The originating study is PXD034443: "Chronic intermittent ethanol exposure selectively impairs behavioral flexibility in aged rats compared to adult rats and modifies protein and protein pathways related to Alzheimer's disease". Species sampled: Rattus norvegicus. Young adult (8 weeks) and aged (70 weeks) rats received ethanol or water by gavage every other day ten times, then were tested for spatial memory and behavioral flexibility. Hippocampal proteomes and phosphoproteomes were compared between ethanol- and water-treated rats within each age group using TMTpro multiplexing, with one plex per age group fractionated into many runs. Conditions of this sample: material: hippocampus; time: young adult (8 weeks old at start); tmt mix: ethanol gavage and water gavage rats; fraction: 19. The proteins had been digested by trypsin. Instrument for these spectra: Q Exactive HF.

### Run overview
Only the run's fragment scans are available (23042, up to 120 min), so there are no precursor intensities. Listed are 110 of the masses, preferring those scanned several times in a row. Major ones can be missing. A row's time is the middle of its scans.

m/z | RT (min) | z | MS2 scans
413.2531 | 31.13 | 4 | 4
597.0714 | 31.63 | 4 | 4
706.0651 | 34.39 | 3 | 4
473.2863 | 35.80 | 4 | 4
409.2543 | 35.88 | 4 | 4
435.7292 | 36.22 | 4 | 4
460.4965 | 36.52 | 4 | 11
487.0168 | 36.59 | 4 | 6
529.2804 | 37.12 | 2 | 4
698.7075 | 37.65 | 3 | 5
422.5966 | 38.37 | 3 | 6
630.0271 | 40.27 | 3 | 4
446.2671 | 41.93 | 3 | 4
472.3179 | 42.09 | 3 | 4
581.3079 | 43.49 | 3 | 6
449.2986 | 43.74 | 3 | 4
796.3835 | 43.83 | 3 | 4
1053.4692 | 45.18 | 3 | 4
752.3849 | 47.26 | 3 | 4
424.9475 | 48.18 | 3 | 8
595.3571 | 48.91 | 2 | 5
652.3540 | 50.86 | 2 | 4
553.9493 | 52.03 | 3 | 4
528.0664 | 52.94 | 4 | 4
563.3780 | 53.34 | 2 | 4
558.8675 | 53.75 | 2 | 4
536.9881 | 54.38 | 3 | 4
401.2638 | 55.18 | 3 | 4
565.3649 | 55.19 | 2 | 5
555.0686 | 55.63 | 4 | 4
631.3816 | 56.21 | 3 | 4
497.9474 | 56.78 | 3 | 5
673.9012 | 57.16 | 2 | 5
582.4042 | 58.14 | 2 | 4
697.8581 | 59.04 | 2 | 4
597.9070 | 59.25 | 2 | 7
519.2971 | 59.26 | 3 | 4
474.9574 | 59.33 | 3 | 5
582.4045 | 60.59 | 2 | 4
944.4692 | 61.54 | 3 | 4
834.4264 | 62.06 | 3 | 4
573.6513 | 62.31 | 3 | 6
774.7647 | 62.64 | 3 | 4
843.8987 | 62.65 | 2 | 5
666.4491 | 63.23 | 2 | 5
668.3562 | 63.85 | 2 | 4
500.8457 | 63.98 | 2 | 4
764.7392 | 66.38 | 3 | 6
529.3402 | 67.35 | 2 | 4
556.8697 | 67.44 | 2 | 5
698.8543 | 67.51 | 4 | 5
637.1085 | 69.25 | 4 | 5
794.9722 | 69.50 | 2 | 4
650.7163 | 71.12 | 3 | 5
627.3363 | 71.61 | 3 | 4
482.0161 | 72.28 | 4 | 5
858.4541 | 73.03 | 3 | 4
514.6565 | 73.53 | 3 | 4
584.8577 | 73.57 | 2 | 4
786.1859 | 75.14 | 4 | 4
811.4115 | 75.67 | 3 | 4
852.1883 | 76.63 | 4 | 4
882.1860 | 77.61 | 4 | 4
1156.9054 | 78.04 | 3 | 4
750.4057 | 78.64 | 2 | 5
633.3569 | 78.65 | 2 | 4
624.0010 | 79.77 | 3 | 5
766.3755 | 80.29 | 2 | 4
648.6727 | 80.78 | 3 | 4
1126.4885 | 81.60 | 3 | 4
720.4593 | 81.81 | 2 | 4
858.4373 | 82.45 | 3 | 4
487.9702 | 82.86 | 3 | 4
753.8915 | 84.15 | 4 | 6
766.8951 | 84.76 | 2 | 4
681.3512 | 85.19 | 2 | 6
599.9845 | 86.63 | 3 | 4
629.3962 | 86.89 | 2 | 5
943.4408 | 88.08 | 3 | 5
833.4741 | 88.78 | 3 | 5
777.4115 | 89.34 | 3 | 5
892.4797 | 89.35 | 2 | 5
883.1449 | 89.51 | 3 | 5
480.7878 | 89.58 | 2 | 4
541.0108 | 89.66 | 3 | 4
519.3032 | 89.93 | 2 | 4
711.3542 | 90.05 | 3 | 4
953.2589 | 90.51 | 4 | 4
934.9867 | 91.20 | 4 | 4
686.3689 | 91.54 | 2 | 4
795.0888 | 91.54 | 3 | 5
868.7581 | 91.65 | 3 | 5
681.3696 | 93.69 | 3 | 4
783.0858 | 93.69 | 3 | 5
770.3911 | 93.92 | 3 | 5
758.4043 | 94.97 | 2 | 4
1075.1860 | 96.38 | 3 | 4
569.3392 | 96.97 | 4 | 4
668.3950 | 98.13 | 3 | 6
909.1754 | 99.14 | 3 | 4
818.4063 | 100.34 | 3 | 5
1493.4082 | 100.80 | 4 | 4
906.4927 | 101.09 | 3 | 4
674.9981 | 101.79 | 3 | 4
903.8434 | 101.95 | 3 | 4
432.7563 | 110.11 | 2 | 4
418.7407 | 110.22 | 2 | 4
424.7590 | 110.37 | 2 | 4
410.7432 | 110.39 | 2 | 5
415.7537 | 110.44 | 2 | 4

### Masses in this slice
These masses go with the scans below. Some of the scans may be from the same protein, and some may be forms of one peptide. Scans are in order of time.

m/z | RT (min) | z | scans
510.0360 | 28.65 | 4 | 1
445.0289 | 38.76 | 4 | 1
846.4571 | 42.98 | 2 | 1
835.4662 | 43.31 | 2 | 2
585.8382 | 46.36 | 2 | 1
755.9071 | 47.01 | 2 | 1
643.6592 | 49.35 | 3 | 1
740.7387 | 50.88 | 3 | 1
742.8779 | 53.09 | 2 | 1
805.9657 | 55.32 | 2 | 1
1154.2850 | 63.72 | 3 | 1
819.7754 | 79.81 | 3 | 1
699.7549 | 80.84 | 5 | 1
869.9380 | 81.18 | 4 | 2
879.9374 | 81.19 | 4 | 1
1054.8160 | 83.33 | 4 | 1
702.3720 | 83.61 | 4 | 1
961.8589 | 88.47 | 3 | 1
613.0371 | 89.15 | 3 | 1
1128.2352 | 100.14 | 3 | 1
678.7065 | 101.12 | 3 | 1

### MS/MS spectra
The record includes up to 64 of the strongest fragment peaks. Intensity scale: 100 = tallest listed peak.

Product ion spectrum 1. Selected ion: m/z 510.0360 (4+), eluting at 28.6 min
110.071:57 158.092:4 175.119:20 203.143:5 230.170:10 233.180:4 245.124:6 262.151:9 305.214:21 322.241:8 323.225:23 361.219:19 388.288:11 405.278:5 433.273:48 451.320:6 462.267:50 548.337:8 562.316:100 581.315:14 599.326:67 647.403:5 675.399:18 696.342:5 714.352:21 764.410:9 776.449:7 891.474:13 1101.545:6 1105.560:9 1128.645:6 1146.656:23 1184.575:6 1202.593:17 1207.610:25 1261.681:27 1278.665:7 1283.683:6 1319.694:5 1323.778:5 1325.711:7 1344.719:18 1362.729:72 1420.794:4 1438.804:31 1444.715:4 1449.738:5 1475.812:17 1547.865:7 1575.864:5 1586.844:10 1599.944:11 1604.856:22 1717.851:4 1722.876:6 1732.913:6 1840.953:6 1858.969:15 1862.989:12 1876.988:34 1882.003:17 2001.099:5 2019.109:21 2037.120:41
Fragment matches: 175.12 y1 +R; 262.15 y2 +S; 361.22 y3 +V; 462.27 y4 +T; 599.33 y5 +H; 714.35 y6 +D; 1146.66 y7 +K[+304.2071]; 1261.68 y8 +D; 1362.73 y9 +T; 1475.81 y10 +I; 1604.86 y11 +E; 433.27 b1 +[+304.2071]-Q; 562.32 b2 +E; 675.40 b3 +I; 776.45 b4 +T; 891.47 b5 +D; 1323.78 b6 +K[+304.2071]; 1438.80 b7 +D; 1575.86 b8 +H; 158.09 y1-NH3; 245.12 y2-NH3; 581.32 y5-H2O; 696.34 y6-H2O; 1128.65 y7-H2O; 1344.72 y9-H2O; 1586.84 y11-H2O; 1420.79 b7-H2O; 405.28 a1; 647.40 a3; 1547.87 a8; 2037.12 precursor; 548.34 DK[+304.2071] internal; 764.41 TDK[+304.2071]D internal; 110.07 imm. H; 305.21 tag ion
Possible peptides: {"[+304.2071]-QEITDK[+304.2071]DHTVSR": "firm"}

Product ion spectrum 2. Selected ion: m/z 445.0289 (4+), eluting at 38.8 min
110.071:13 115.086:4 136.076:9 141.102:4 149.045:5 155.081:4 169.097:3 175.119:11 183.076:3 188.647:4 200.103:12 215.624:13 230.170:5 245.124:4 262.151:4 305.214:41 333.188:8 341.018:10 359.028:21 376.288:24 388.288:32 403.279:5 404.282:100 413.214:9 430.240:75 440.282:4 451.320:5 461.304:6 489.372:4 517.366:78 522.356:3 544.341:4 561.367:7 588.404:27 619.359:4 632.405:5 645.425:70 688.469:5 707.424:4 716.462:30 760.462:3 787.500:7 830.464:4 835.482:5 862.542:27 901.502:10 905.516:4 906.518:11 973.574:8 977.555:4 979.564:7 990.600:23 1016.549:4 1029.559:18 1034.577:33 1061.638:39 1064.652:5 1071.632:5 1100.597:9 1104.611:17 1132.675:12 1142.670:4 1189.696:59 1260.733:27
Fragment matches: 175.12 y1 +R; 262.15 y2 +S; 333.19 y3 +A; 430.24 y4 +P; 215.62 y4++; 862.54 y5 +K[+304.2071]; 990.60 y6 +Q; 1061.64 y7 +A; 1132.68 y8 +A; 1189.70 y9 +G; 1260.73 y10 +A; 404.28 b1 +[+304.2071]-V; 517.37 b2 +L; 588.40 b3 +A; 645.43 b4 +G; 716.46 b5 +A; 787.50 b6 +A; 245.12 y2-NH3; 413.21 y4-NH3; 973.57 y6-NH3; 376.29 a1; 489.37 a2; 688.47 a5; 141.10 PA-CO internal; 169.10 PA internal; 200.10 AQ internal; 561.37 QK[+304.2071] internal; 632.41 AQK[+304.2071] internal; 305.21 tag ion
Possible peptides: {"[+304.2071]-VLAGAAQK[+304.2071]PASR": "firm"}

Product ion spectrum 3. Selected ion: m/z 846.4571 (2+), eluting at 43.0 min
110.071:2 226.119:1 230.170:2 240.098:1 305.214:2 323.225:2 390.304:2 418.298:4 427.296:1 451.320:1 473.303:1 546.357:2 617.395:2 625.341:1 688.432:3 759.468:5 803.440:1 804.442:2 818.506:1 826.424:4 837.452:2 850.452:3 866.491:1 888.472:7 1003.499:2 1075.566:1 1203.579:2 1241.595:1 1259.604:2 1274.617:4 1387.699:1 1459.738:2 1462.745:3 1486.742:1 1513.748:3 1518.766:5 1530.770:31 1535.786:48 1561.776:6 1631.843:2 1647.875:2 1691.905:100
Fragment matches: 451.32 y1 +K[+304.2071]; 866.49 y5; 1003.50 y6 +D[+21.9819]; 1203.58 y8 +AE; 1274.62 y9 +A; 418.30 b1 +[+304.2071]-L; 826.42 b5; 1241.60 b9; 390.30 a1; 837.45 precursor-H2O++; 1691.91 precursor; 305.21 tag ion
Possible peptides: {"[+304.2071]-LAAEDATNEK[+304.2071] + a sodium ion in place of a proton (+21.982 Da) (site open)": "tentative"}

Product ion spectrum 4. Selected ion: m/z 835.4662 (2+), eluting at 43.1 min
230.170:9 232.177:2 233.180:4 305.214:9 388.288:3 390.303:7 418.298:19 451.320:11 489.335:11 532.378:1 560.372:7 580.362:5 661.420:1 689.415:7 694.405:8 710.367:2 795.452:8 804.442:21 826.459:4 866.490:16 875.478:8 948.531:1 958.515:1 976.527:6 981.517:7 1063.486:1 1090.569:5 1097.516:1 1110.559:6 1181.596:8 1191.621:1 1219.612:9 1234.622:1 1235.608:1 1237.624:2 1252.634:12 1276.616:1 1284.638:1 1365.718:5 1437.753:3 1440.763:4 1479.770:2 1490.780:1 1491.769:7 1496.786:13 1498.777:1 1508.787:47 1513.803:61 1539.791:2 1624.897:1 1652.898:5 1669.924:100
Fragment matches: 451.32 y1 +K[+304.2071]; 580.36 y2 +E; 694.41 y3 +N; 795.45 y4 +T; 866.49 y5 +A; 981.52 y6 +D; 1110.56 y7 +E; 1181.60 y8 +A; 1252.63 y9 +A; 418.30 b1 +[+304.2071]-L; 489.34 b2 +A; 560.37 b3 +A; 689.42 b4 +E; 804.44 b5 +D; 875.48 b6 +A; 976.53 b7 +T; 1090.57 b8 +N; 1219.61 b9 +E; 1234.62 y9-H2O; 1235.61 y9-NH3; 958.52 b7-H2O; 390.30 a1; 532.38 a3; 661.42 a4; 948.53 a7; 1191.62 a9; 826.46 precursor-H2O++; 1669.92 precursor; 305.21 tag ion
Possible peptides: {"[+304.2071]-LAAEDATNEK[+304.2071]": "firm"}

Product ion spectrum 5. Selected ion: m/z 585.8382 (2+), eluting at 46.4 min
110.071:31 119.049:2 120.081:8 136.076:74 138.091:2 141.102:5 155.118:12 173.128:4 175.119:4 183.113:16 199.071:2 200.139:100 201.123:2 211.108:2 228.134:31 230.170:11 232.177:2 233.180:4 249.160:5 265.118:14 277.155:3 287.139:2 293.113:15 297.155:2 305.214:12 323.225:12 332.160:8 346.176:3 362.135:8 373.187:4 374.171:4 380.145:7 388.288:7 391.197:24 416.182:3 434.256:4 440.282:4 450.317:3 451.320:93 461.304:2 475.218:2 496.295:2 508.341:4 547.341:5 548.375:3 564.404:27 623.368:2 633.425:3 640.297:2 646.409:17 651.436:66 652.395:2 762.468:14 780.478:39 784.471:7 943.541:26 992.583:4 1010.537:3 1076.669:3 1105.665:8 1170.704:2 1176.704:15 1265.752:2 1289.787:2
Fragment matches: 451.32 y1 +K[+304.2071]; 564.40 y2 +I; 651.44 y3 +S; 780.48 y4 +E; 943.54 y5 +Y; 228.13 b2 +NL; 391.20 b3 +Y; 633.43 y3-H2O; 762.47 y4-H2O; 211.11 b2-NH3; 373.19 b3-H2O; 374.17 b3-NH3; 200.14 a2; 173.13 SI-CO internal; 183.11 SI-H2O internal; 201.12 SI internal; 249.16 LY-CO internal; 265.12 YE-CO internal; 277.16 LY internal; 293.11 YE internal; 362.14 YES-H2O internal; 380.15 YES internal; 136.08 imm. Y; 305.21 tag ion
Possible peptides: {"NLYESIK[+304.2071]": "firm"}

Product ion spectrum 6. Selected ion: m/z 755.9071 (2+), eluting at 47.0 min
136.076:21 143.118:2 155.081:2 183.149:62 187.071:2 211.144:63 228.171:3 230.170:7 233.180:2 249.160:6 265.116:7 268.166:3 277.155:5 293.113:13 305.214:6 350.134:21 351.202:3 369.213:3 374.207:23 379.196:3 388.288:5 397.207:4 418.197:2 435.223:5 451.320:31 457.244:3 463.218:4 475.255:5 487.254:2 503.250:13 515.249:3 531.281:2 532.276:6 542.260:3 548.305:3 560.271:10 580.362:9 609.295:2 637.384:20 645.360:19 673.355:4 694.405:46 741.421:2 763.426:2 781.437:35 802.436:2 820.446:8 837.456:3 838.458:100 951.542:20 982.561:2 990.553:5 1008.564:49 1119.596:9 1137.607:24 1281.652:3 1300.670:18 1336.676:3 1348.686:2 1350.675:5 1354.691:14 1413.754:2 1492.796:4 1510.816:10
Fragment matches: 451.32 y1 +K[+304.2071]; 580.36 y2 +E; 637.38 y3 +G; 694.41 y4 +G; 781.44 y5 +S; 838.46 y6 +G; 951.54 y7 +L; 1008.56 y8 +G; 1137.61 y9 +E; 1300.67 y10 +Y; 1413.75 y11 +L; 211.14 b2 +PL; 374.21 b3 +Y; 503.25 b4 +E; 560.27 b5 +G; 673.36 b6 +L; 763.43 y5-H2O; 820.45 y6-H2O; 990.55 y8-H2O; 1119.60 y9-H2O; 542.26 b5-H2O; 183.15 a2; 475.26 a4; 532.28 a5; 645.36 a6; 187.07 EG internal; 249.16 LY-CO internal; 265.12 YE-CO internal; 277.16 LY internal; 293.11 YE internal; 350.13 YEG internal; 463.22 LYEG internal; 136.08 imm. Y; 305.21 tag ion
Possible peptides: {"PLYEGLGSGGEK[+304.2071]": "firm"}

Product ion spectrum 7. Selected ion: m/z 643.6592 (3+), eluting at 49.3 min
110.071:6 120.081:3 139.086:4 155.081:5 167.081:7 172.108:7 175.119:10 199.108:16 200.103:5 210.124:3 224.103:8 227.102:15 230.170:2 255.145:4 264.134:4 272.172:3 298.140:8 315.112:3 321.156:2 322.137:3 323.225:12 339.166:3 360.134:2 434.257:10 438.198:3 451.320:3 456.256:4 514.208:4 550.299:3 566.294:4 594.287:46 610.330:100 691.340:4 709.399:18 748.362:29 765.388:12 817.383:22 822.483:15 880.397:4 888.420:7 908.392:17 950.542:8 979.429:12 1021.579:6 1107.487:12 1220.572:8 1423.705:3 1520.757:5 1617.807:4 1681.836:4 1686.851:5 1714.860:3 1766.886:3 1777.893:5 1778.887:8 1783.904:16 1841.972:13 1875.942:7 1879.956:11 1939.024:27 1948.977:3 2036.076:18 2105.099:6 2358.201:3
Fragment matches: 175.12 y1 +R; 272.17 y2 +P; 456.26 y4 +PS; 610.33 y6 +PG; 709.40 y7 +V; 822.48 y8 +L; 950.54 y9 +Q; 1021.58 y10 +A; 434.26 b1 +[+304.2071]-E; 594.29 b2 +C[+57.0215]; 691.34 b3 +P; 748.36 b4 +G; 908.39 b5 +C[+57.0215]; 979.43 b6 +A; 1107.49 b7 +Q; 1220.57 b8 +L; 255.15 y2-NH3; 566.29 a2; 880.40 a5; 155.08 PG internal; 172.11 AQ-CO internal; 200.10 AQ internal; 315.11 C[+57.0215]PG internal; 339.17 PGPS internal; 360.13 C[+57.0215]AQ internal; 514.21 PGC[+57.0215]AQ internal
Possible peptides: {"[+304.2071]-EC[+57.0215]PGC[+57.0215]AQLVPGPSPR": "firm"}

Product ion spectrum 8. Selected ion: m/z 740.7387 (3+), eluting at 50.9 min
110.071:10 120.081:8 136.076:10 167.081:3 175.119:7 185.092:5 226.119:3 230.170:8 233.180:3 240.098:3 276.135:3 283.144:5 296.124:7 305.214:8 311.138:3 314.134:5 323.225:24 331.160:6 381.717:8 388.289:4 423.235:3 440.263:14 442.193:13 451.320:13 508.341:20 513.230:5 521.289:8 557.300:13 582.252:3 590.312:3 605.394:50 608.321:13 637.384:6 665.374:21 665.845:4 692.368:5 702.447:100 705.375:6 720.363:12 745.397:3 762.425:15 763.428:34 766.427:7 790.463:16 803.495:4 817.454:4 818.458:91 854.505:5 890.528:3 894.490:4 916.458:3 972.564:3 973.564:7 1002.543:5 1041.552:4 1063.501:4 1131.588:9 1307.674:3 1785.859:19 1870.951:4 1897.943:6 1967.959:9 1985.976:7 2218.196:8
Fragment matches: 451.32 y1 +K[+304.2071]; 508.34 y2 +G; 605.39 y3 +P; 702.45 y4 +P; 803.50 y5 +T; 890.53 y6 +S; 521.29 b2 +[+304.2071]-TD; 608.32 b3 +S; 705.38 b4 +P; 818.46 b5 +L; 1002.54 b7 +PS; 1131.59 b8 +E; 590.31 b3-H2O; 790.46 a5; 167.08 SP-H2O internal; 185.09 SP internal; 296.12 PSE-H2O internal; 314.13 PSE internal; 442.19 PSEQ internal; 513.23 PSEQA internal; 305.21 tag ion
Possible peptides: {"[+304.2071]-TDSPLPSEQASTPPGK[+304.2071]": "firm"}

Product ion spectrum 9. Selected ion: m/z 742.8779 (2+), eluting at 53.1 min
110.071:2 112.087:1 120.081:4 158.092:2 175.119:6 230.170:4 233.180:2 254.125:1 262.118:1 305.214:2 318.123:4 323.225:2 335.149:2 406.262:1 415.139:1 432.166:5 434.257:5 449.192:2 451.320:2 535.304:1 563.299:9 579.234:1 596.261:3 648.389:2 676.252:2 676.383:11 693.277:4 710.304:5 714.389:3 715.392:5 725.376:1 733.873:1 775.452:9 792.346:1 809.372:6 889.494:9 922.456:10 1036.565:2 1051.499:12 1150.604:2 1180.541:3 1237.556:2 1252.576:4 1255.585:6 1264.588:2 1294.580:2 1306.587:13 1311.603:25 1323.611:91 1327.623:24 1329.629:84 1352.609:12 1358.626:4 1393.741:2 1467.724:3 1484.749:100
Fragment matches: 175.12 y1 +R; 335.15 y2 +C[+57.0215]; 449.19 y3 +N; 596.26 y4 +F; 710.30 y5 +N; 809.37 y6 +V; 922.46 y7 +I; 1051.50 y8 +E; 434.26 b1 +[+304.2071]-E; 563.30 b2 +E; 676.38 b3 +I; 775.45 b4 +V; 889.49 b5 +N; 1036.57 b6 +F; 1150.60 b7 +N; 158.09 y1-NH3; 318.12 y2-NH3; 432.17 y3-NH3; 579.23 y4-NH3; 693.28 y5-NH3; 792.35 y6-NH3; 406.26 a1; 535.30 a2; 648.39 a3; 733.87 precursor-H2O++; 1484.75 precursor; 112.09 imm. R-NH3; 120.08 imm. F; 305.21 tag ion
Possible peptides: {"[+304.2071]-EEIVNFNC[+57.0215]R": "firm"}

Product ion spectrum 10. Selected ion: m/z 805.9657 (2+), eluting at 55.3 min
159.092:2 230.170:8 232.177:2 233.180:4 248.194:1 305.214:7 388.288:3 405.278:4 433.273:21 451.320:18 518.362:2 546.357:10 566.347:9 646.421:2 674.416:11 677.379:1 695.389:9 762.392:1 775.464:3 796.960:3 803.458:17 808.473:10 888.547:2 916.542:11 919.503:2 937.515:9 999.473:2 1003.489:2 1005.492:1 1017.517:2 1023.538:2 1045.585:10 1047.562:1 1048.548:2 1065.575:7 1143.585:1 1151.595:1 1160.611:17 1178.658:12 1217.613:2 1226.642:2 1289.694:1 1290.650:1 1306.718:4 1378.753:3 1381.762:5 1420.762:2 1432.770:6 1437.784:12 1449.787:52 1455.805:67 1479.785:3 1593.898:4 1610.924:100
Fragment matches: 451.32 y1 +K[+304.2071]; 566.35 y2 +D; 695.39 y3 +E; 808.47 y4 +L; 937.52 y5 +E; 1065.58 y6 +Q; 1178.66 y7 +L; 433.27 b1 +[+304.2071]-Q; 546.36 b2 +L; 674.42 b3 +Q; 803.46 b4 +E; 916.54 b5 +L; 1045.59 b6 +E; 1160.61 b7 +D; 677.38 y3-H2O; 919.50 y5-H2O; 1047.56 y6-H2O; 1048.55 y6-NH3; 1143.59 b7-NH3; 405.28 a1; 518.36 a2; 646.42 a3; 775.46 a4; 888.55 a5; 796.96 precursor-H2O++; 1610.92 precursor; 305.21 tag ion
Possible peptides: {"[+304.2071]-QLQELEDK[+304.2071]": "firm"}

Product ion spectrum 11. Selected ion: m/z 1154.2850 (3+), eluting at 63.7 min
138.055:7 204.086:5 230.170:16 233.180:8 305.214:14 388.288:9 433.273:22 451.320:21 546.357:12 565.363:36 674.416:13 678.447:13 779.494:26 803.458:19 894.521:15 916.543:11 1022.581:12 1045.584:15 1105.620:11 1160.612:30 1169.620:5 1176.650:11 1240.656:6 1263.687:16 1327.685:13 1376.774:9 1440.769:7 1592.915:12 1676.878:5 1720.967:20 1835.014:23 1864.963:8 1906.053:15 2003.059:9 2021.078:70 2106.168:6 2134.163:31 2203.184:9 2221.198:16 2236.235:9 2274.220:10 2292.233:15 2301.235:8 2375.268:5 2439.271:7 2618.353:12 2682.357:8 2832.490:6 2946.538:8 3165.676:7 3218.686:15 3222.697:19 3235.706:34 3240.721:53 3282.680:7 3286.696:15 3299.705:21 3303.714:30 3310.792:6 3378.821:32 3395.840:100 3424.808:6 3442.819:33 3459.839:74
Against scan 10, the neutral mass is about 1849.92 Da heavier. Shared peaks include scan 10's b1, b2, b3, b4, b5, b6, b7 and y1.
Fragment matches: 451.32 y1 +K[+304.2071]; 565.36 y2 +N; 678.45 y3 +I; 779.49 y4 +T; 894.52 y5 +D; 1022.58 y6 +Q; 1169.62 y7 +M[+15.9949]; 1240.66 y8 +A; 1327.69 y9 +S; 1440.77 y10 +I; 2301.24 y15; 433.27 b1 +[+304.2071]-Q; 546.36 b2 +L; 674.42 b3 +Q; 803.46 b4 +E; 916.54 b5 +L; 1045.58 b6 +E; 1160.61 b7 +D; 1592.92 b8 +K[+304.2071]; 1720.97 b9 +Q; 1835.01 b10 +N; 1906.05 b11 +A; 2021.08 b12 +D; 2134.16 b13 +I; 2221.20 b14 +S; 2292.23 b15 +A; 2439.27 b16 +M[+15.9949]; 2682.36 b18 +QD; 1105.62 y7-CH4SO; 1176.65 y8-CH4SO; 1263.69 y9-CH4SO; 1376.77 y10-CH4SO; 1676.88 y13-CH4SO; 2003.06 b12-H2O; 2203.18 b14-H2O; 2274.22 b15-H2O; 2375.27 b16-CH4SO; 2618.35 b18-CH4SO; 2832.49 b20-CH4SO; 2946.54 b21-CH4SO; 2106.17 a13; 305.21 tag ion
Possible peptides: {"[+304.2071]-QLQELEDK[+304.2071]QNADISAM[+15.9949]QDTINK[+304.2071]": "firm"}

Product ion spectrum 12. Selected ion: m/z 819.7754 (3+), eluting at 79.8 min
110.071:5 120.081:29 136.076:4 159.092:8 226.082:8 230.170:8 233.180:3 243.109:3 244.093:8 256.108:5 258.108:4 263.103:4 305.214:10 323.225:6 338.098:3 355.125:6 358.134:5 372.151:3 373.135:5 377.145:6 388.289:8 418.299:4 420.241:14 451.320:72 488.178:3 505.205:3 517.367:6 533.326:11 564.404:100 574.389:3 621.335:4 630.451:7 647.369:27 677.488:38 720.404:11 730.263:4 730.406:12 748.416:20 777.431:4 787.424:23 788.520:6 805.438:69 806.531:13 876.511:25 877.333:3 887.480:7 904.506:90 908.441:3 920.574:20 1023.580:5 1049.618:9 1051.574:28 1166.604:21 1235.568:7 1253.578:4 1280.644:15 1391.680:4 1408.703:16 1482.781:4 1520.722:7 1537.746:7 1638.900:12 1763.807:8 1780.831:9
Fragment matches: 451.32 y1 +K[+304.2071]; 564.40 y2 +L; 677.49 y3 +I; 806.53 y4 +E; 920.57 y5 +N; 1049.62 y6 +E; 420.24 b1 +[+304.2071]-D; 533.33 b2 +L; 647.37 b3 +N; 748.42 b4 +T; 805.44 b5 +G; 904.51 b6 +V; 1051.57 b7 +F; 1166.60 b8 +N[+0.9840]; 1280.64 b9 +N; 1408.70 b10 +Q; 1537.75 b11 +E; 1780.83 b13 +NE; 788.52 y4-H2O; 730.41 b4-H2O; 787.42 b5-H2O; 887.48 b6-NH3; 1391.68 b10-NH3; 1520.72 b11-NH3; 1763.81 b13-NH3; 876.51 a6; 1023.58 a7; 226.08 EN-H2O internal; 243.11 NQ internal; 244.09 EN internal; 258.11 QE internal; 263.10 FN[+0.9840] internal; 355.13 ENE-H2O internal; 358.13 N[+0.9840]NQ internal; 372.15 NQE internal; 373.14 ENE internal; 377.15 FN[+0.9840]N internal; 505.21 FN[+0.9840]NQ internal; 120.08 imm. F; 305.21 tag ion
Possible peptides: {"[+304.2071]-DLNTGVFN[+0.9840]NQENEILK[+304.2071]": "good"}

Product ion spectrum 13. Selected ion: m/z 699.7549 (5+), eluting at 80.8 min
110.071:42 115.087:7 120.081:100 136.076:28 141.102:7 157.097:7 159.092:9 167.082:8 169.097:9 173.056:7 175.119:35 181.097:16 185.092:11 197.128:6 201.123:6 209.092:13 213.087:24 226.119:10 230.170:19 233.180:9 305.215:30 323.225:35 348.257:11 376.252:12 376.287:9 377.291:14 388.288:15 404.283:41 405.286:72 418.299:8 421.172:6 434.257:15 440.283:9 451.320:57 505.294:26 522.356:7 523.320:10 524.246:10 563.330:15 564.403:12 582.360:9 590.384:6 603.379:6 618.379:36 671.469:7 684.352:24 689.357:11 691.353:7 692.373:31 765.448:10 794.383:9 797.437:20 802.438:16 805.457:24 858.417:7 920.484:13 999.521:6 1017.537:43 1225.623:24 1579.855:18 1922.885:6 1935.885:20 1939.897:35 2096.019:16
Fragment matches: 451.32 y1 +K[+304.2071]; 376.25 b1 +[+304.2071]-A; 523.32 b2 +F; 1017.54 b6; 999.52 b6-H2O; 348.26 a1; 110.07 imm. H; 120.08 imm. F; 136.08 imm. Y; 305.22 tag ion
Possible peptides: {"[+304.2071]-AFPAYYTSHVQEEQSEVEETIEATK[+304.2071]": "tentative"}

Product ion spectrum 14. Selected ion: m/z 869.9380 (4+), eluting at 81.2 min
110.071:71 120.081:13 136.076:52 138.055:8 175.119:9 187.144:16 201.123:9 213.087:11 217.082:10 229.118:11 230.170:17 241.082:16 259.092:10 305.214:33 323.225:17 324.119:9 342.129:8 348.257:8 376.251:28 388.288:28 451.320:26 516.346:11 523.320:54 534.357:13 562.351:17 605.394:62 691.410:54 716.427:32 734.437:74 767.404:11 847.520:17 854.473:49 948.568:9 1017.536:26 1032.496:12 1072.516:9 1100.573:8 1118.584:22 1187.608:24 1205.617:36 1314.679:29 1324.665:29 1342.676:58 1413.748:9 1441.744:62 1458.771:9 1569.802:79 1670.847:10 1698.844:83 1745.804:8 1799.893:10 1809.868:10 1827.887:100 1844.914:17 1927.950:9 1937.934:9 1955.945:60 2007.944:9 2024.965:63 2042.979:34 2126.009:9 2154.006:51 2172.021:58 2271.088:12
Fragment matches: 451.32 y1 +K[+304.2071]; 534.36 y2 +T[-18.0106]; 605.39 y3 +A; 734.44 y4 +E; 847.52 y5 +I; 948.57 y6 +T; 376.25 b1 +[+304.2071]-A; 523.32 b2 +F; 691.41 b4 +PA; 854.47 b5 +Y; 1017.54 b6 +Y; 1118.58 b7 +T; 1205.62 b8 +S; 1342.68 b9 +H; 1441.74 b10 +V; 1569.80 b11 +Q; 1698.84 b12 +E; 1827.89 b13 +E; 1955.95 b14 +Q; 2042.98 b15 +S; 2172.02 b16 +E; 2271.09 b17 +V; 516.35 y2-H2O; 716.43 y4-H2O; 1100.57 b7-H2O; 1187.61 b8-H2O; 1324.67 b9-H2O; 1809.87 b13-H2O; 1937.93 b14-H2O; 2024.97 b15-H2O; 2154.01 b16-H2O; 348.26 a1; 1314.68 a9; 1413.75 a10; 1670.85 a12; 1799.89 a13; 1927.95 a14; 201.12 EV-CO internal; 217.08 SE internal; 229.12 EV internal; 241.08 EE-H2O internal; 259.09 EE internal; 110.07 imm. H; 120.08 imm. F; 136.08 imm. Y; 305.21 tag ion
Possible peptides: {"[+304.2071]-AFPAYYTSHVQEEQSEVEETIEAT[-18.0106]K[+304.2071]": "good"}

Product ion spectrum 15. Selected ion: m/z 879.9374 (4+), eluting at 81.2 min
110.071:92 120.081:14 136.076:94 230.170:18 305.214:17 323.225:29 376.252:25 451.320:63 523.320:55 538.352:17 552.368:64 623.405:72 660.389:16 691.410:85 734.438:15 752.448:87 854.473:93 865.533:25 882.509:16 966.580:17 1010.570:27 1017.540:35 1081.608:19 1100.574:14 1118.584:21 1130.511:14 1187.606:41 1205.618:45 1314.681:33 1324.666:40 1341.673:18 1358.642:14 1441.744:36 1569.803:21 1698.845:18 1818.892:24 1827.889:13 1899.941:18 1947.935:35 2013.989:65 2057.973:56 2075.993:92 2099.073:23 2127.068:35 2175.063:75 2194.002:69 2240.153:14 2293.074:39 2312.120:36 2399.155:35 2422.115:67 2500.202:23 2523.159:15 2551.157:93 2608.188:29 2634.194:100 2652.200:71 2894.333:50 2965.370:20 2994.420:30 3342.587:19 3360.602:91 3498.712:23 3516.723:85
Relative to scan 14, the neutral mass is about 40.00 Da heavier. The peaks in common include that scan's b5, b6, b7, b8, b10, b11, b12 and y1.
Fragment matches: 451.32 y1 +K[+304.2071]; 552.37 y2 +T; 623.41 y3 +A; 752.45 y4 +E; 865.53 y5 +I; 966.58 y6 +T; 1818.89 y13; 1947.94 y14 +E; 2075.99 y15 +Q; 2175.06 y16 +V; 2312.12 y17 +H; 2399.16 y18 +S; 2500.20 y19 +T; 2994.42 y23; 376.25 b1 +[+304.2071]-A; 523.32 b2 +F; 691.41 b4 +PA; 854.47 b5 +Y; 1017.54 b6 +Y; 1118.58 b7 +T; 1205.62 b8 +S; 1441.74 b10 +HV; 1569.80 b11 +Q; 1698.85 b12 +E; 2194.00 b16; 2293.07 b17 +V; 2422.12 b18 +E; 2551.16 b19 +E; 2652.20 b20 +T; 2894.33 b22 +IE; 2965.37 b23 +A; 734.44 y4-H2O; 2057.97 y15-H2O; 1100.57 b7-H2O; 1187.61 b8-H2O; 1324.67 b9-H2O; 2634.19 b20-H2O; 2523.16 a19; 3516.72 precursor; 110.07 imm. H; 120.08 imm. F; 136.08 imm. Y; 305.21 tag ion
Possible peptides: {"[+304.2071]-AFPAYYTSHVQEEQSEVEETIEATK[+304.2071] and a sodium ion in place of a proton (+21.982 Da), position not fixed by the fragments": "good"}

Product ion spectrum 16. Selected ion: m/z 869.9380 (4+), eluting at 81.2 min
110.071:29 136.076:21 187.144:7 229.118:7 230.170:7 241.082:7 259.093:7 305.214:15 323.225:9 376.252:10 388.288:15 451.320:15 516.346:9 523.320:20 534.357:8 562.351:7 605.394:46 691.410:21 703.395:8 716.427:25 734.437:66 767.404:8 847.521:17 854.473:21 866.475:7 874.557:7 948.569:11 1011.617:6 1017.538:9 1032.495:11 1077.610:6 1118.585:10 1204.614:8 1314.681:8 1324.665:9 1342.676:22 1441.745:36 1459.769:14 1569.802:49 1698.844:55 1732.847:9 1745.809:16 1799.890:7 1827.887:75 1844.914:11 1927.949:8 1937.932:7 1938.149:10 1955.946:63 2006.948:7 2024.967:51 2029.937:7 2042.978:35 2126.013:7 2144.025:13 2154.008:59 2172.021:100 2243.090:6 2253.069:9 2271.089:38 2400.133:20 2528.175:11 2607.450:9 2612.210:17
Same precursor as scan 14 and at about the same time. Recurring here: that scan's b16, b17, y1, y2, y3, y4, y5 and y6.
Fragment matches: 451.32 y1 +K[+304.2071]; 534.36 y2 +T[-18.0106]; 605.39 y3 +A; 734.44 y4 +E; 847.52 y5 +I; 948.57 y6 +T; 1077.61 y7 +E; 376.25 b1 +[+304.2071]-A; 523.32 b2 +F; 691.41 b4 +PA; 854.47 b5 +Y; 1017.54 b6 +Y; 1118.59 b7 +T; 1342.68 b9 +SH; 1441.75 b10 +V; 1569.80 b11 +Q; 1698.84 b12 +E; 1827.89 b13 +E; 1955.95 b14 +Q; 2042.98 b15 +S; 2172.02 b16 +E; 2271.09 b17 +V; 2400.13 b18 +E; 516.35 y2-H2O; 716.43 y4-H2O; 1324.67 b9-H2O; 1937.93 b14-H2O; 2024.97 b15-H2O; 2154.01 b16-H2O; 2253.07 b17-H2O; 2612.21 b20-H2O; 1314.68 a9; 1799.89 a13; 1927.95 a14; 2144.03 a16; 2243.09 a17; 229.12 EV internal; 241.08 EE-H2O internal; 259.09 EE internal; 110.07 imm. H; 136.08 imm. Y; 305.21 tag ion
Possible peptides: {"[+304.2071]-AFPAYYTSHVQEEQSEVEETIEAT[-18.0106]K[+304.2071]": "good"}

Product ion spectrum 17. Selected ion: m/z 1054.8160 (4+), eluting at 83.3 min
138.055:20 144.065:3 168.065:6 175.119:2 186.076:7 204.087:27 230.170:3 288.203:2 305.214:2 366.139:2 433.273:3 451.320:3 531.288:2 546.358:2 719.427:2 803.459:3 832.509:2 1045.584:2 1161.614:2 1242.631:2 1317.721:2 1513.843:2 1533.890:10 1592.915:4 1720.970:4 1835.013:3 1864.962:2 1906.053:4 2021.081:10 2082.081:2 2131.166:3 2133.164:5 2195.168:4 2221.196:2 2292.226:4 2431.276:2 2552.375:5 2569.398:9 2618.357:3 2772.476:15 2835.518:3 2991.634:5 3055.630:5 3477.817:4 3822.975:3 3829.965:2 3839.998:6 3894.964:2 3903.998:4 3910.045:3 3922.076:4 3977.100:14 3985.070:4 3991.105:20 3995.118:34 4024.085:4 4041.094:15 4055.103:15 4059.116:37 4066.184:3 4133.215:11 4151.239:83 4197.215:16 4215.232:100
Fragment matches: 175.12 y1 +R; 288.20 y2 +L; 531.29 y4 +NE; 1533.89 y10; 2082.08 y15; 2195.17 y16 +I; 3055.63 y21; 433.27 b1 +[+304.2071]-Q; 546.36 b2 +L; 803.46 b4 +QE; 1045.58 b6 +LE; 1592.92 b8 +DK[+304.2071]; 1720.97 b9 +Q; 1835.01 b10 +N; 1906.05 b11 +A; 2021.08 b12 +D; 2221.20 b14 +IS; 2292.23 b15 +A; 4041.09 b27; 2131.17 y16-CH4SO; 2431.28 y19-CH4SO; 2991.63 y21-CH4SO; 3477.82 y25-CH4SO; 2618.36 b18-CH4SO; 3910.05 b26-H2O; 4024.09 b27-NH3; 4215.23 precursor; 305.21 tag ion
Possible peptides: {"[+304.2071]-QLQELEDK[+304.2071]QNADISAM[+15.9949]QDTINK[+304.2071]LENELR with an M+1 precursor": "firm"}

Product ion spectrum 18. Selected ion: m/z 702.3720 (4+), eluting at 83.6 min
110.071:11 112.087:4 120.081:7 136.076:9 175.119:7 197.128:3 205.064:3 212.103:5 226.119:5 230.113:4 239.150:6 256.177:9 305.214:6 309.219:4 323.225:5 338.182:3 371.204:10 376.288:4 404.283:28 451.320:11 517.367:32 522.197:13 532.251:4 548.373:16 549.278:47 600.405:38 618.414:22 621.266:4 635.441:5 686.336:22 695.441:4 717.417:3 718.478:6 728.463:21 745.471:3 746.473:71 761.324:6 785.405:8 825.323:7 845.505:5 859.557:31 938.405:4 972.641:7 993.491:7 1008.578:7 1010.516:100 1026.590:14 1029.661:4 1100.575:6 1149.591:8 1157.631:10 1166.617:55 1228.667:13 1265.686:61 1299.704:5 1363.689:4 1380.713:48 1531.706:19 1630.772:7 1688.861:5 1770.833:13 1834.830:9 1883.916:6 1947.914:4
Fragment matches: 175.12 y1 +R; 338.18 y2 +Y; 549.28 y4 +PN; 686.34 y5 +H; 785.41 y6 +V; 1010.52 y8 +PQ; 1166.62 y9 +R; 1265.69 y10 +V; 1380.71 y11 +D; 1531.71 y12 +C[+47.9847]; 1630.77 y13 +V; 1834.83 y15 +GM[+15.9949]; 1947.91 y16 +L; 404.28 b1 +[+304.2071]-V; 517.37 b2 +L; 618.41 b3 +T; 746.47 b4 +Q; 859.56 b5 +L; 972.64 b6 +L; 1029.66 b7 +G; 532.25 y4-NH3; 993.49 y8-NH3; 1149.59 y9-NH3; 1363.69 y11-NH3; 1770.83 y15-CH4SO; 1883.92 y16-CH4SO; 600.41 b3-H2O; 728.46 b4-H2O; 376.29 a1; 718.48 a4; 205.06 GM[+15.9949] internal; 212.10 PN internal; 226.12 PQ internal; 230.11 TQ internal; 256.18 VR internal; 371.20 DVR internal; 522.20 C[+47.9847]DVR internal; 110.07 imm. H; 112.09 imm. R-NH3; 136.08 imm. Y; 305.21 tag ion
Possible peptides: {"[+304.2071]-VLTQLLGM[+15.9949]VC[+47.9847]DVRPQVHPNYR": "good"}

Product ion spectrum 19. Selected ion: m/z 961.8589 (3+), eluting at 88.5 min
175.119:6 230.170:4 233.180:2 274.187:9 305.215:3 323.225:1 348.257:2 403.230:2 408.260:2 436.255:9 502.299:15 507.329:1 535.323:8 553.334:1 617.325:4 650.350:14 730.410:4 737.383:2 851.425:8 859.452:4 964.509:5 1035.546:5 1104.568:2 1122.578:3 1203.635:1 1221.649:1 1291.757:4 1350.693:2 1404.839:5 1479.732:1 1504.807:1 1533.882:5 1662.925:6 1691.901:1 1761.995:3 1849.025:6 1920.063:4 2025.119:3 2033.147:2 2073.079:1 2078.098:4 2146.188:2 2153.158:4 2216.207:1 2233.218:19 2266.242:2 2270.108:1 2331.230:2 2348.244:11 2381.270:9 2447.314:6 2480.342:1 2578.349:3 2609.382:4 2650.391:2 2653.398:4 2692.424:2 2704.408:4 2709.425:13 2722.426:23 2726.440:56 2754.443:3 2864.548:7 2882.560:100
Fragment matches: 175.12 y1 +R; 274.19 y2 +V; 403.23 y3 +E; 502.30 y4 +V; 617.33 y5 +D; 730.41 y6 +I; 859.45 y7 +E; 1291.76 y8 +K[+304.2071]; 1404.84 y9 +L; 1533.88 y10 +E; 1662.93 y11 +E; 1762.00 y12 +V; 1849.03 y13 +S; 1920.06 y14 +A; 2033.15 y15 +L; 436.26 b1 +[+304.2071]-M; 535.32 b2 +V; 650.35 b3 +N[+0.9840]; 737.38 b4 +S; 851.43 b5 +N; 964.51 b6 +L; 1035.55 b7 +A; 1122.58 b8 +S; 1221.65 b9 +V; 1350.69 b10 +E; 1479.73 b11 +E; 2025.12 b13 +LK[+304.2071]; 2216.21 y17-H2O; 2331.23 y18-H2O; 1104.57 b8-H2O; 1203.64 b9-H2O; 2692.42 b19-NH3; 408.26 a1; 507.33 a2; 305.22 tag ion
Possible peptides: {"[+304.2071]-MVN[+0.9840]SNLASVEELK[+304.2071]EIDVEVR": "firm"}

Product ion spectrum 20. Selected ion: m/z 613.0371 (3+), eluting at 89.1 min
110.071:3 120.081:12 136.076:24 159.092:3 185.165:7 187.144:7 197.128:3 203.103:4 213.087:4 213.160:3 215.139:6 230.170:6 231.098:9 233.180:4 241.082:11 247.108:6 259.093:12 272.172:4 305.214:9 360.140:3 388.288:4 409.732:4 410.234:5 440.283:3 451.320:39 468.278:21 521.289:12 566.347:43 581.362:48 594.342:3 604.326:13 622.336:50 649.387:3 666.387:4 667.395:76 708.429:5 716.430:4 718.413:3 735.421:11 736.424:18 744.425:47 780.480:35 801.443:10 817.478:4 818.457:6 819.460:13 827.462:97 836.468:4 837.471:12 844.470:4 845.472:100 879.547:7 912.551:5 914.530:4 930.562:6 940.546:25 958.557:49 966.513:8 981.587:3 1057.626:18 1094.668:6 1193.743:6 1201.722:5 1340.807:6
Fragment matches: 451.32 y1 +K[+304.2071]; 566.35 y2 +D; 667.40 y3 +T; 780.48 y4 +I; 879.55 y5 +V; 468.28 b1 +[+304.2071]-Y; 581.36 b2 +L; 744.43 b3 +Y; 845.47 b4 +T; 958.56 b5 +L; 1057.63 b6 +V; 649.39 y3-H2O; 827.46 b4-H2O; 940.55 b5-H2O; 716.43 a3; 817.48 a4; 930.56 a5; 185.17 LV-CO internal; 187.14 TL-CO internal; 197.13 TL-H2O internal; 213.16 LV internal; 215.14 TL internal; 136.08 imm. Y; 305.21 tag ion
Possible peptides: {"[+304.2071]-YLYTLVITDK[+304.2071]": "firm"}

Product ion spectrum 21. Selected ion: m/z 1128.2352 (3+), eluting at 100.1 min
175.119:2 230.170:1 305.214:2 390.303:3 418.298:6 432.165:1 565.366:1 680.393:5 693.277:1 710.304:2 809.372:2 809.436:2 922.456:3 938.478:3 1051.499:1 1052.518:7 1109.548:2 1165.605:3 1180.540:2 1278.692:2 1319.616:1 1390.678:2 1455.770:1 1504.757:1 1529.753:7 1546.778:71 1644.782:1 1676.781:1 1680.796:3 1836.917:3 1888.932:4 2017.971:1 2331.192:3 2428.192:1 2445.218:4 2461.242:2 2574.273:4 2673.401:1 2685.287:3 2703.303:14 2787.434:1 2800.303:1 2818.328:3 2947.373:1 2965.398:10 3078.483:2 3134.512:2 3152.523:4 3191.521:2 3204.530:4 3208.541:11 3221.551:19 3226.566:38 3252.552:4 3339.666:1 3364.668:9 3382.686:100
Compared with scan 9, the neutral mass is about 1897.94 Da heavier. Shared peaks include that scan's y1, y5, y6, y7 and y8. Shifted by that mass: scan 9's b2 to 2461.24 (b18 here), b4 to 2673.40 (b20 here), b5 to 2787.43 (b21 here).
Fragment matches: 175.12 y1 +R; 710.30 y5; 809.37 y6 +V; 922.46 y7 +I; 1051.50 y8 +E; 1180.54 y9 +E; 1546.78 y12 +PLR; 1888.93 y15 +LND; 2017.97 y16 +E; 1109.55 y18++ +LS; 2331.19 y19 +I; 2445.22 y20 +N; 2574.27 y21 +E; 2703.30 y22 +E; 2818.33 y23 +D; 2965.40 y24 +F; 418.30 b1 +[+304.2071]-I; 565.37 b2 +F; 680.39 b3 +D; 809.44 b4 +E; 938.48 b5 +E; 1052.52 b6 +N; 1165.61 b7 +I; 1278.69 b8 +L; 1836.92 b13; 2461.24 b18; 2673.40 b20 +IV; 2787.43 b21 +N; 432.17 y3-NH3; 693.28 y5-NH3; 1319.62 y10-NH3; 1529.75 y12-NH3; 1644.78 y13-NH3; 2428.19 y20-NH3; 2685.29 y22-H2O; 2800.30 y23-H2O; 2947.37 y24-H2O; 390.30 a1; 3382.69 precursor; 305.21 tag ion
Possible peptides: {"[+304.2071]-IFDEENILSELNDPLREEIVNFNC[+57.0215]R": "firm"}

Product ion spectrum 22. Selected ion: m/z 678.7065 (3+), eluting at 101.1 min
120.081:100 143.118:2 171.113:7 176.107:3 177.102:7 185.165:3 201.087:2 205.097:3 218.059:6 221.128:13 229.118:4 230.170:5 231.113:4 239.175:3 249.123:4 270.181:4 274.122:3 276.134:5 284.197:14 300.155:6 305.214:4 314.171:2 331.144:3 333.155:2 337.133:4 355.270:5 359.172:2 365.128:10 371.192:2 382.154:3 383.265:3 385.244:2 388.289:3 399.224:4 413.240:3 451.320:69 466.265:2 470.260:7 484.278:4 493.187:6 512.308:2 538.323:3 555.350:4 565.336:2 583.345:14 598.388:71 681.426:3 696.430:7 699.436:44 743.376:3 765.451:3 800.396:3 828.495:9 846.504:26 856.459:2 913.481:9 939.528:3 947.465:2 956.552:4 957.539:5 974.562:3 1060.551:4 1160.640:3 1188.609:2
Fragment matches: 451.32 y1 +K[+304.2071]; 598.39 y2 +F; 699.44 y3 +T; 846.50 y4 +F; 974.56 y5 +Q; 171.11 b2 +IG; 284.20 b3 +L; 383.27 b4 +V; 512.31 b5 +E; 583.35 b6 +A; 696.43 b7 +L; 856.46 b8 +C[+57.0215]; 913.48 b9 +G; 1060.55 b10 +F; 1188.61 b11 +Q; 681.43 y3-H2O; 828.50 y4-H2O; 956.55 y5-H2O; 957.54 y5-NH3; 1160.64 y7-H2O; 565.34 b6-H2O; 143.12 a2; 355.27 a4; 555.35 a6; 177.10 GF-CO internal; 201.09 EA internal; 205.10 GF internal; 218.06 C[+57.0215]G internal; 221.13 FT-CO internal; 229.12 VE internal; 231.11 FT-H2O internal; 249.12 FT internal; 270.18 GLV internal; 274.12 LC[+57.0215] internal; 276.13 FQ internal; 300.16 VEA internal; 314.17 EAL internal; 331.14 LC[+57.0215]G internal; 333.16 GFQ internal; 365.13 C[+57.0215]GF internal; 399.22 GLVE internal; 413.24 LVEA internal; 493.19 C[+57.0215]GFQ internal; 120.08 imm. F; 305.21 tag ion
Possible peptides: {"IGLVEALC[+57.0215]GFQFTFK[+304.2071]": "firm"}

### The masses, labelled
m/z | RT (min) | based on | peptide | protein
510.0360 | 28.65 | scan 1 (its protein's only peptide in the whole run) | [+304.2071]-QEITDK[+304.2071]DHTVSR | Rock1 (rests on one peptide)
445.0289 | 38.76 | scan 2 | [+304.2071]-VLAGAAQK[+304.2071]PASR | Pdha1
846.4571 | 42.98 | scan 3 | [+304.2071]-LAAEDATNEK[+304.2071] and a sodium ion in place of a proton (+21.982 Da), position not fixed by the fragments (only a guess) | Nefl, if the peptide is right
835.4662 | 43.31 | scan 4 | [+304.2071]-LAAEDATNEK[+304.2071] | Nefl
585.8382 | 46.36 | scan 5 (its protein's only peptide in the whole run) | NLYESIK[+304.2071] | Cyth1 (or a close relative) (rests on one peptide)
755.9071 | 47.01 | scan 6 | PLYEGLGSGGEK[+304.2071] | Actr10
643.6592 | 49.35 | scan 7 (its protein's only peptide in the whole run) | [+304.2071]-EC[+57.0215]PGC[+57.0215]AQLVPGPSPR | Nsmf (rests on one peptide)
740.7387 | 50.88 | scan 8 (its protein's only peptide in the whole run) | [+304.2071]-TDSPLPSEQASTPPGK[+304.2071] | Tmem115 (rests on one peptide)
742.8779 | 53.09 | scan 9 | [+304.2071]-EEIVNFNC[+57.0215]R | Hcn1 (or a close relative)
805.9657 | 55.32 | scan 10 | [+304.2071]-QLQELEDK[+304.2071] | Nefl
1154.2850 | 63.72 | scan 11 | [+304.2071]-QLQELEDK[+304.2071]QNADISAM[+15.9949]QDTINK[+304.2071] | Nefl
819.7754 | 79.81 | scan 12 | [+304.2071]-DLNTGVFN[+0.9840]NQENEILK[+304.2071] | Hcn1
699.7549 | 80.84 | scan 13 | [+304.2071]-AFPAYYTSHVQEEQSEVEETIEATK[+304.2071] (uncertain) | Nefl, if the peptide is right
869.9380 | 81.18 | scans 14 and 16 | [+304.2071]-AFPAYYTSHVQEEQSEVEETIEAT[-18.0106]K[+304.2071] | Nefl
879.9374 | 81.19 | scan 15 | [+304.2071]-AFPAYYTSHVQEEQSEVEETIEATK[+304.2071] + a sodium ion in place of a proton (+21.982 Da) (site open) | Nefl
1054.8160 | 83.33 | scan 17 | [+304.2071]-QLQELEDK[+304.2071]QNADISAM[+15.9949]QDTINK[+304.2071]LENELR with an M+1 precursor | Nefl
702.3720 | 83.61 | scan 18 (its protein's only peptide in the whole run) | [+304.2071]-VLTQLLGM[+15.9949]VC[+47.9847]DVRPQVHPNYR | Atp6v1g2 (rests on one peptide)
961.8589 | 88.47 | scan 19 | [+304.2071]-MVN[+0.9840]SNLASVEELK[+304.2071]EIDVEVR | Pdha1
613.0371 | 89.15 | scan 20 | [+304.2071]-YLYTLVITDK[+304.2071] | Rpl38
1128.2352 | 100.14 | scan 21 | [+304.2071]-IFDEENILSELNDPLREEIVNFNC[+57.0215]R | Hcn1
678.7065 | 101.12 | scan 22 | IGLVEALC[+57.0215]GFQFTFK[+304.2071] | Dnaja2

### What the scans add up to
- Scans 2 and 19: 2 peptides of Pyruvate dehydrogenase E1 component subunit alpha, somatic form, mitochondrial (Pdha1, P26284). These scans cover residues 11-22 and 324-343 of its 390 residues.
- Scans 4, 10, 11, 14, 15, 16 and 17: 5 peptides of Neurofilament light polypeptide (Nefl, P19527). These scans cover residues 148-157, 333-360 and 439-463 of its 542 residues. Scans 3 and 13 may belong here too.
- Scans 9, 12 and 21: 3 peptides of Potassium/sodium hyperpolarization-activated cyclic nucleotide-gated channel 1 (Hcn1, Q9JKB0). These scans cover residues 432-456 and 597-612 of its 902 residues. 1 of the peptides could also come from a close relative.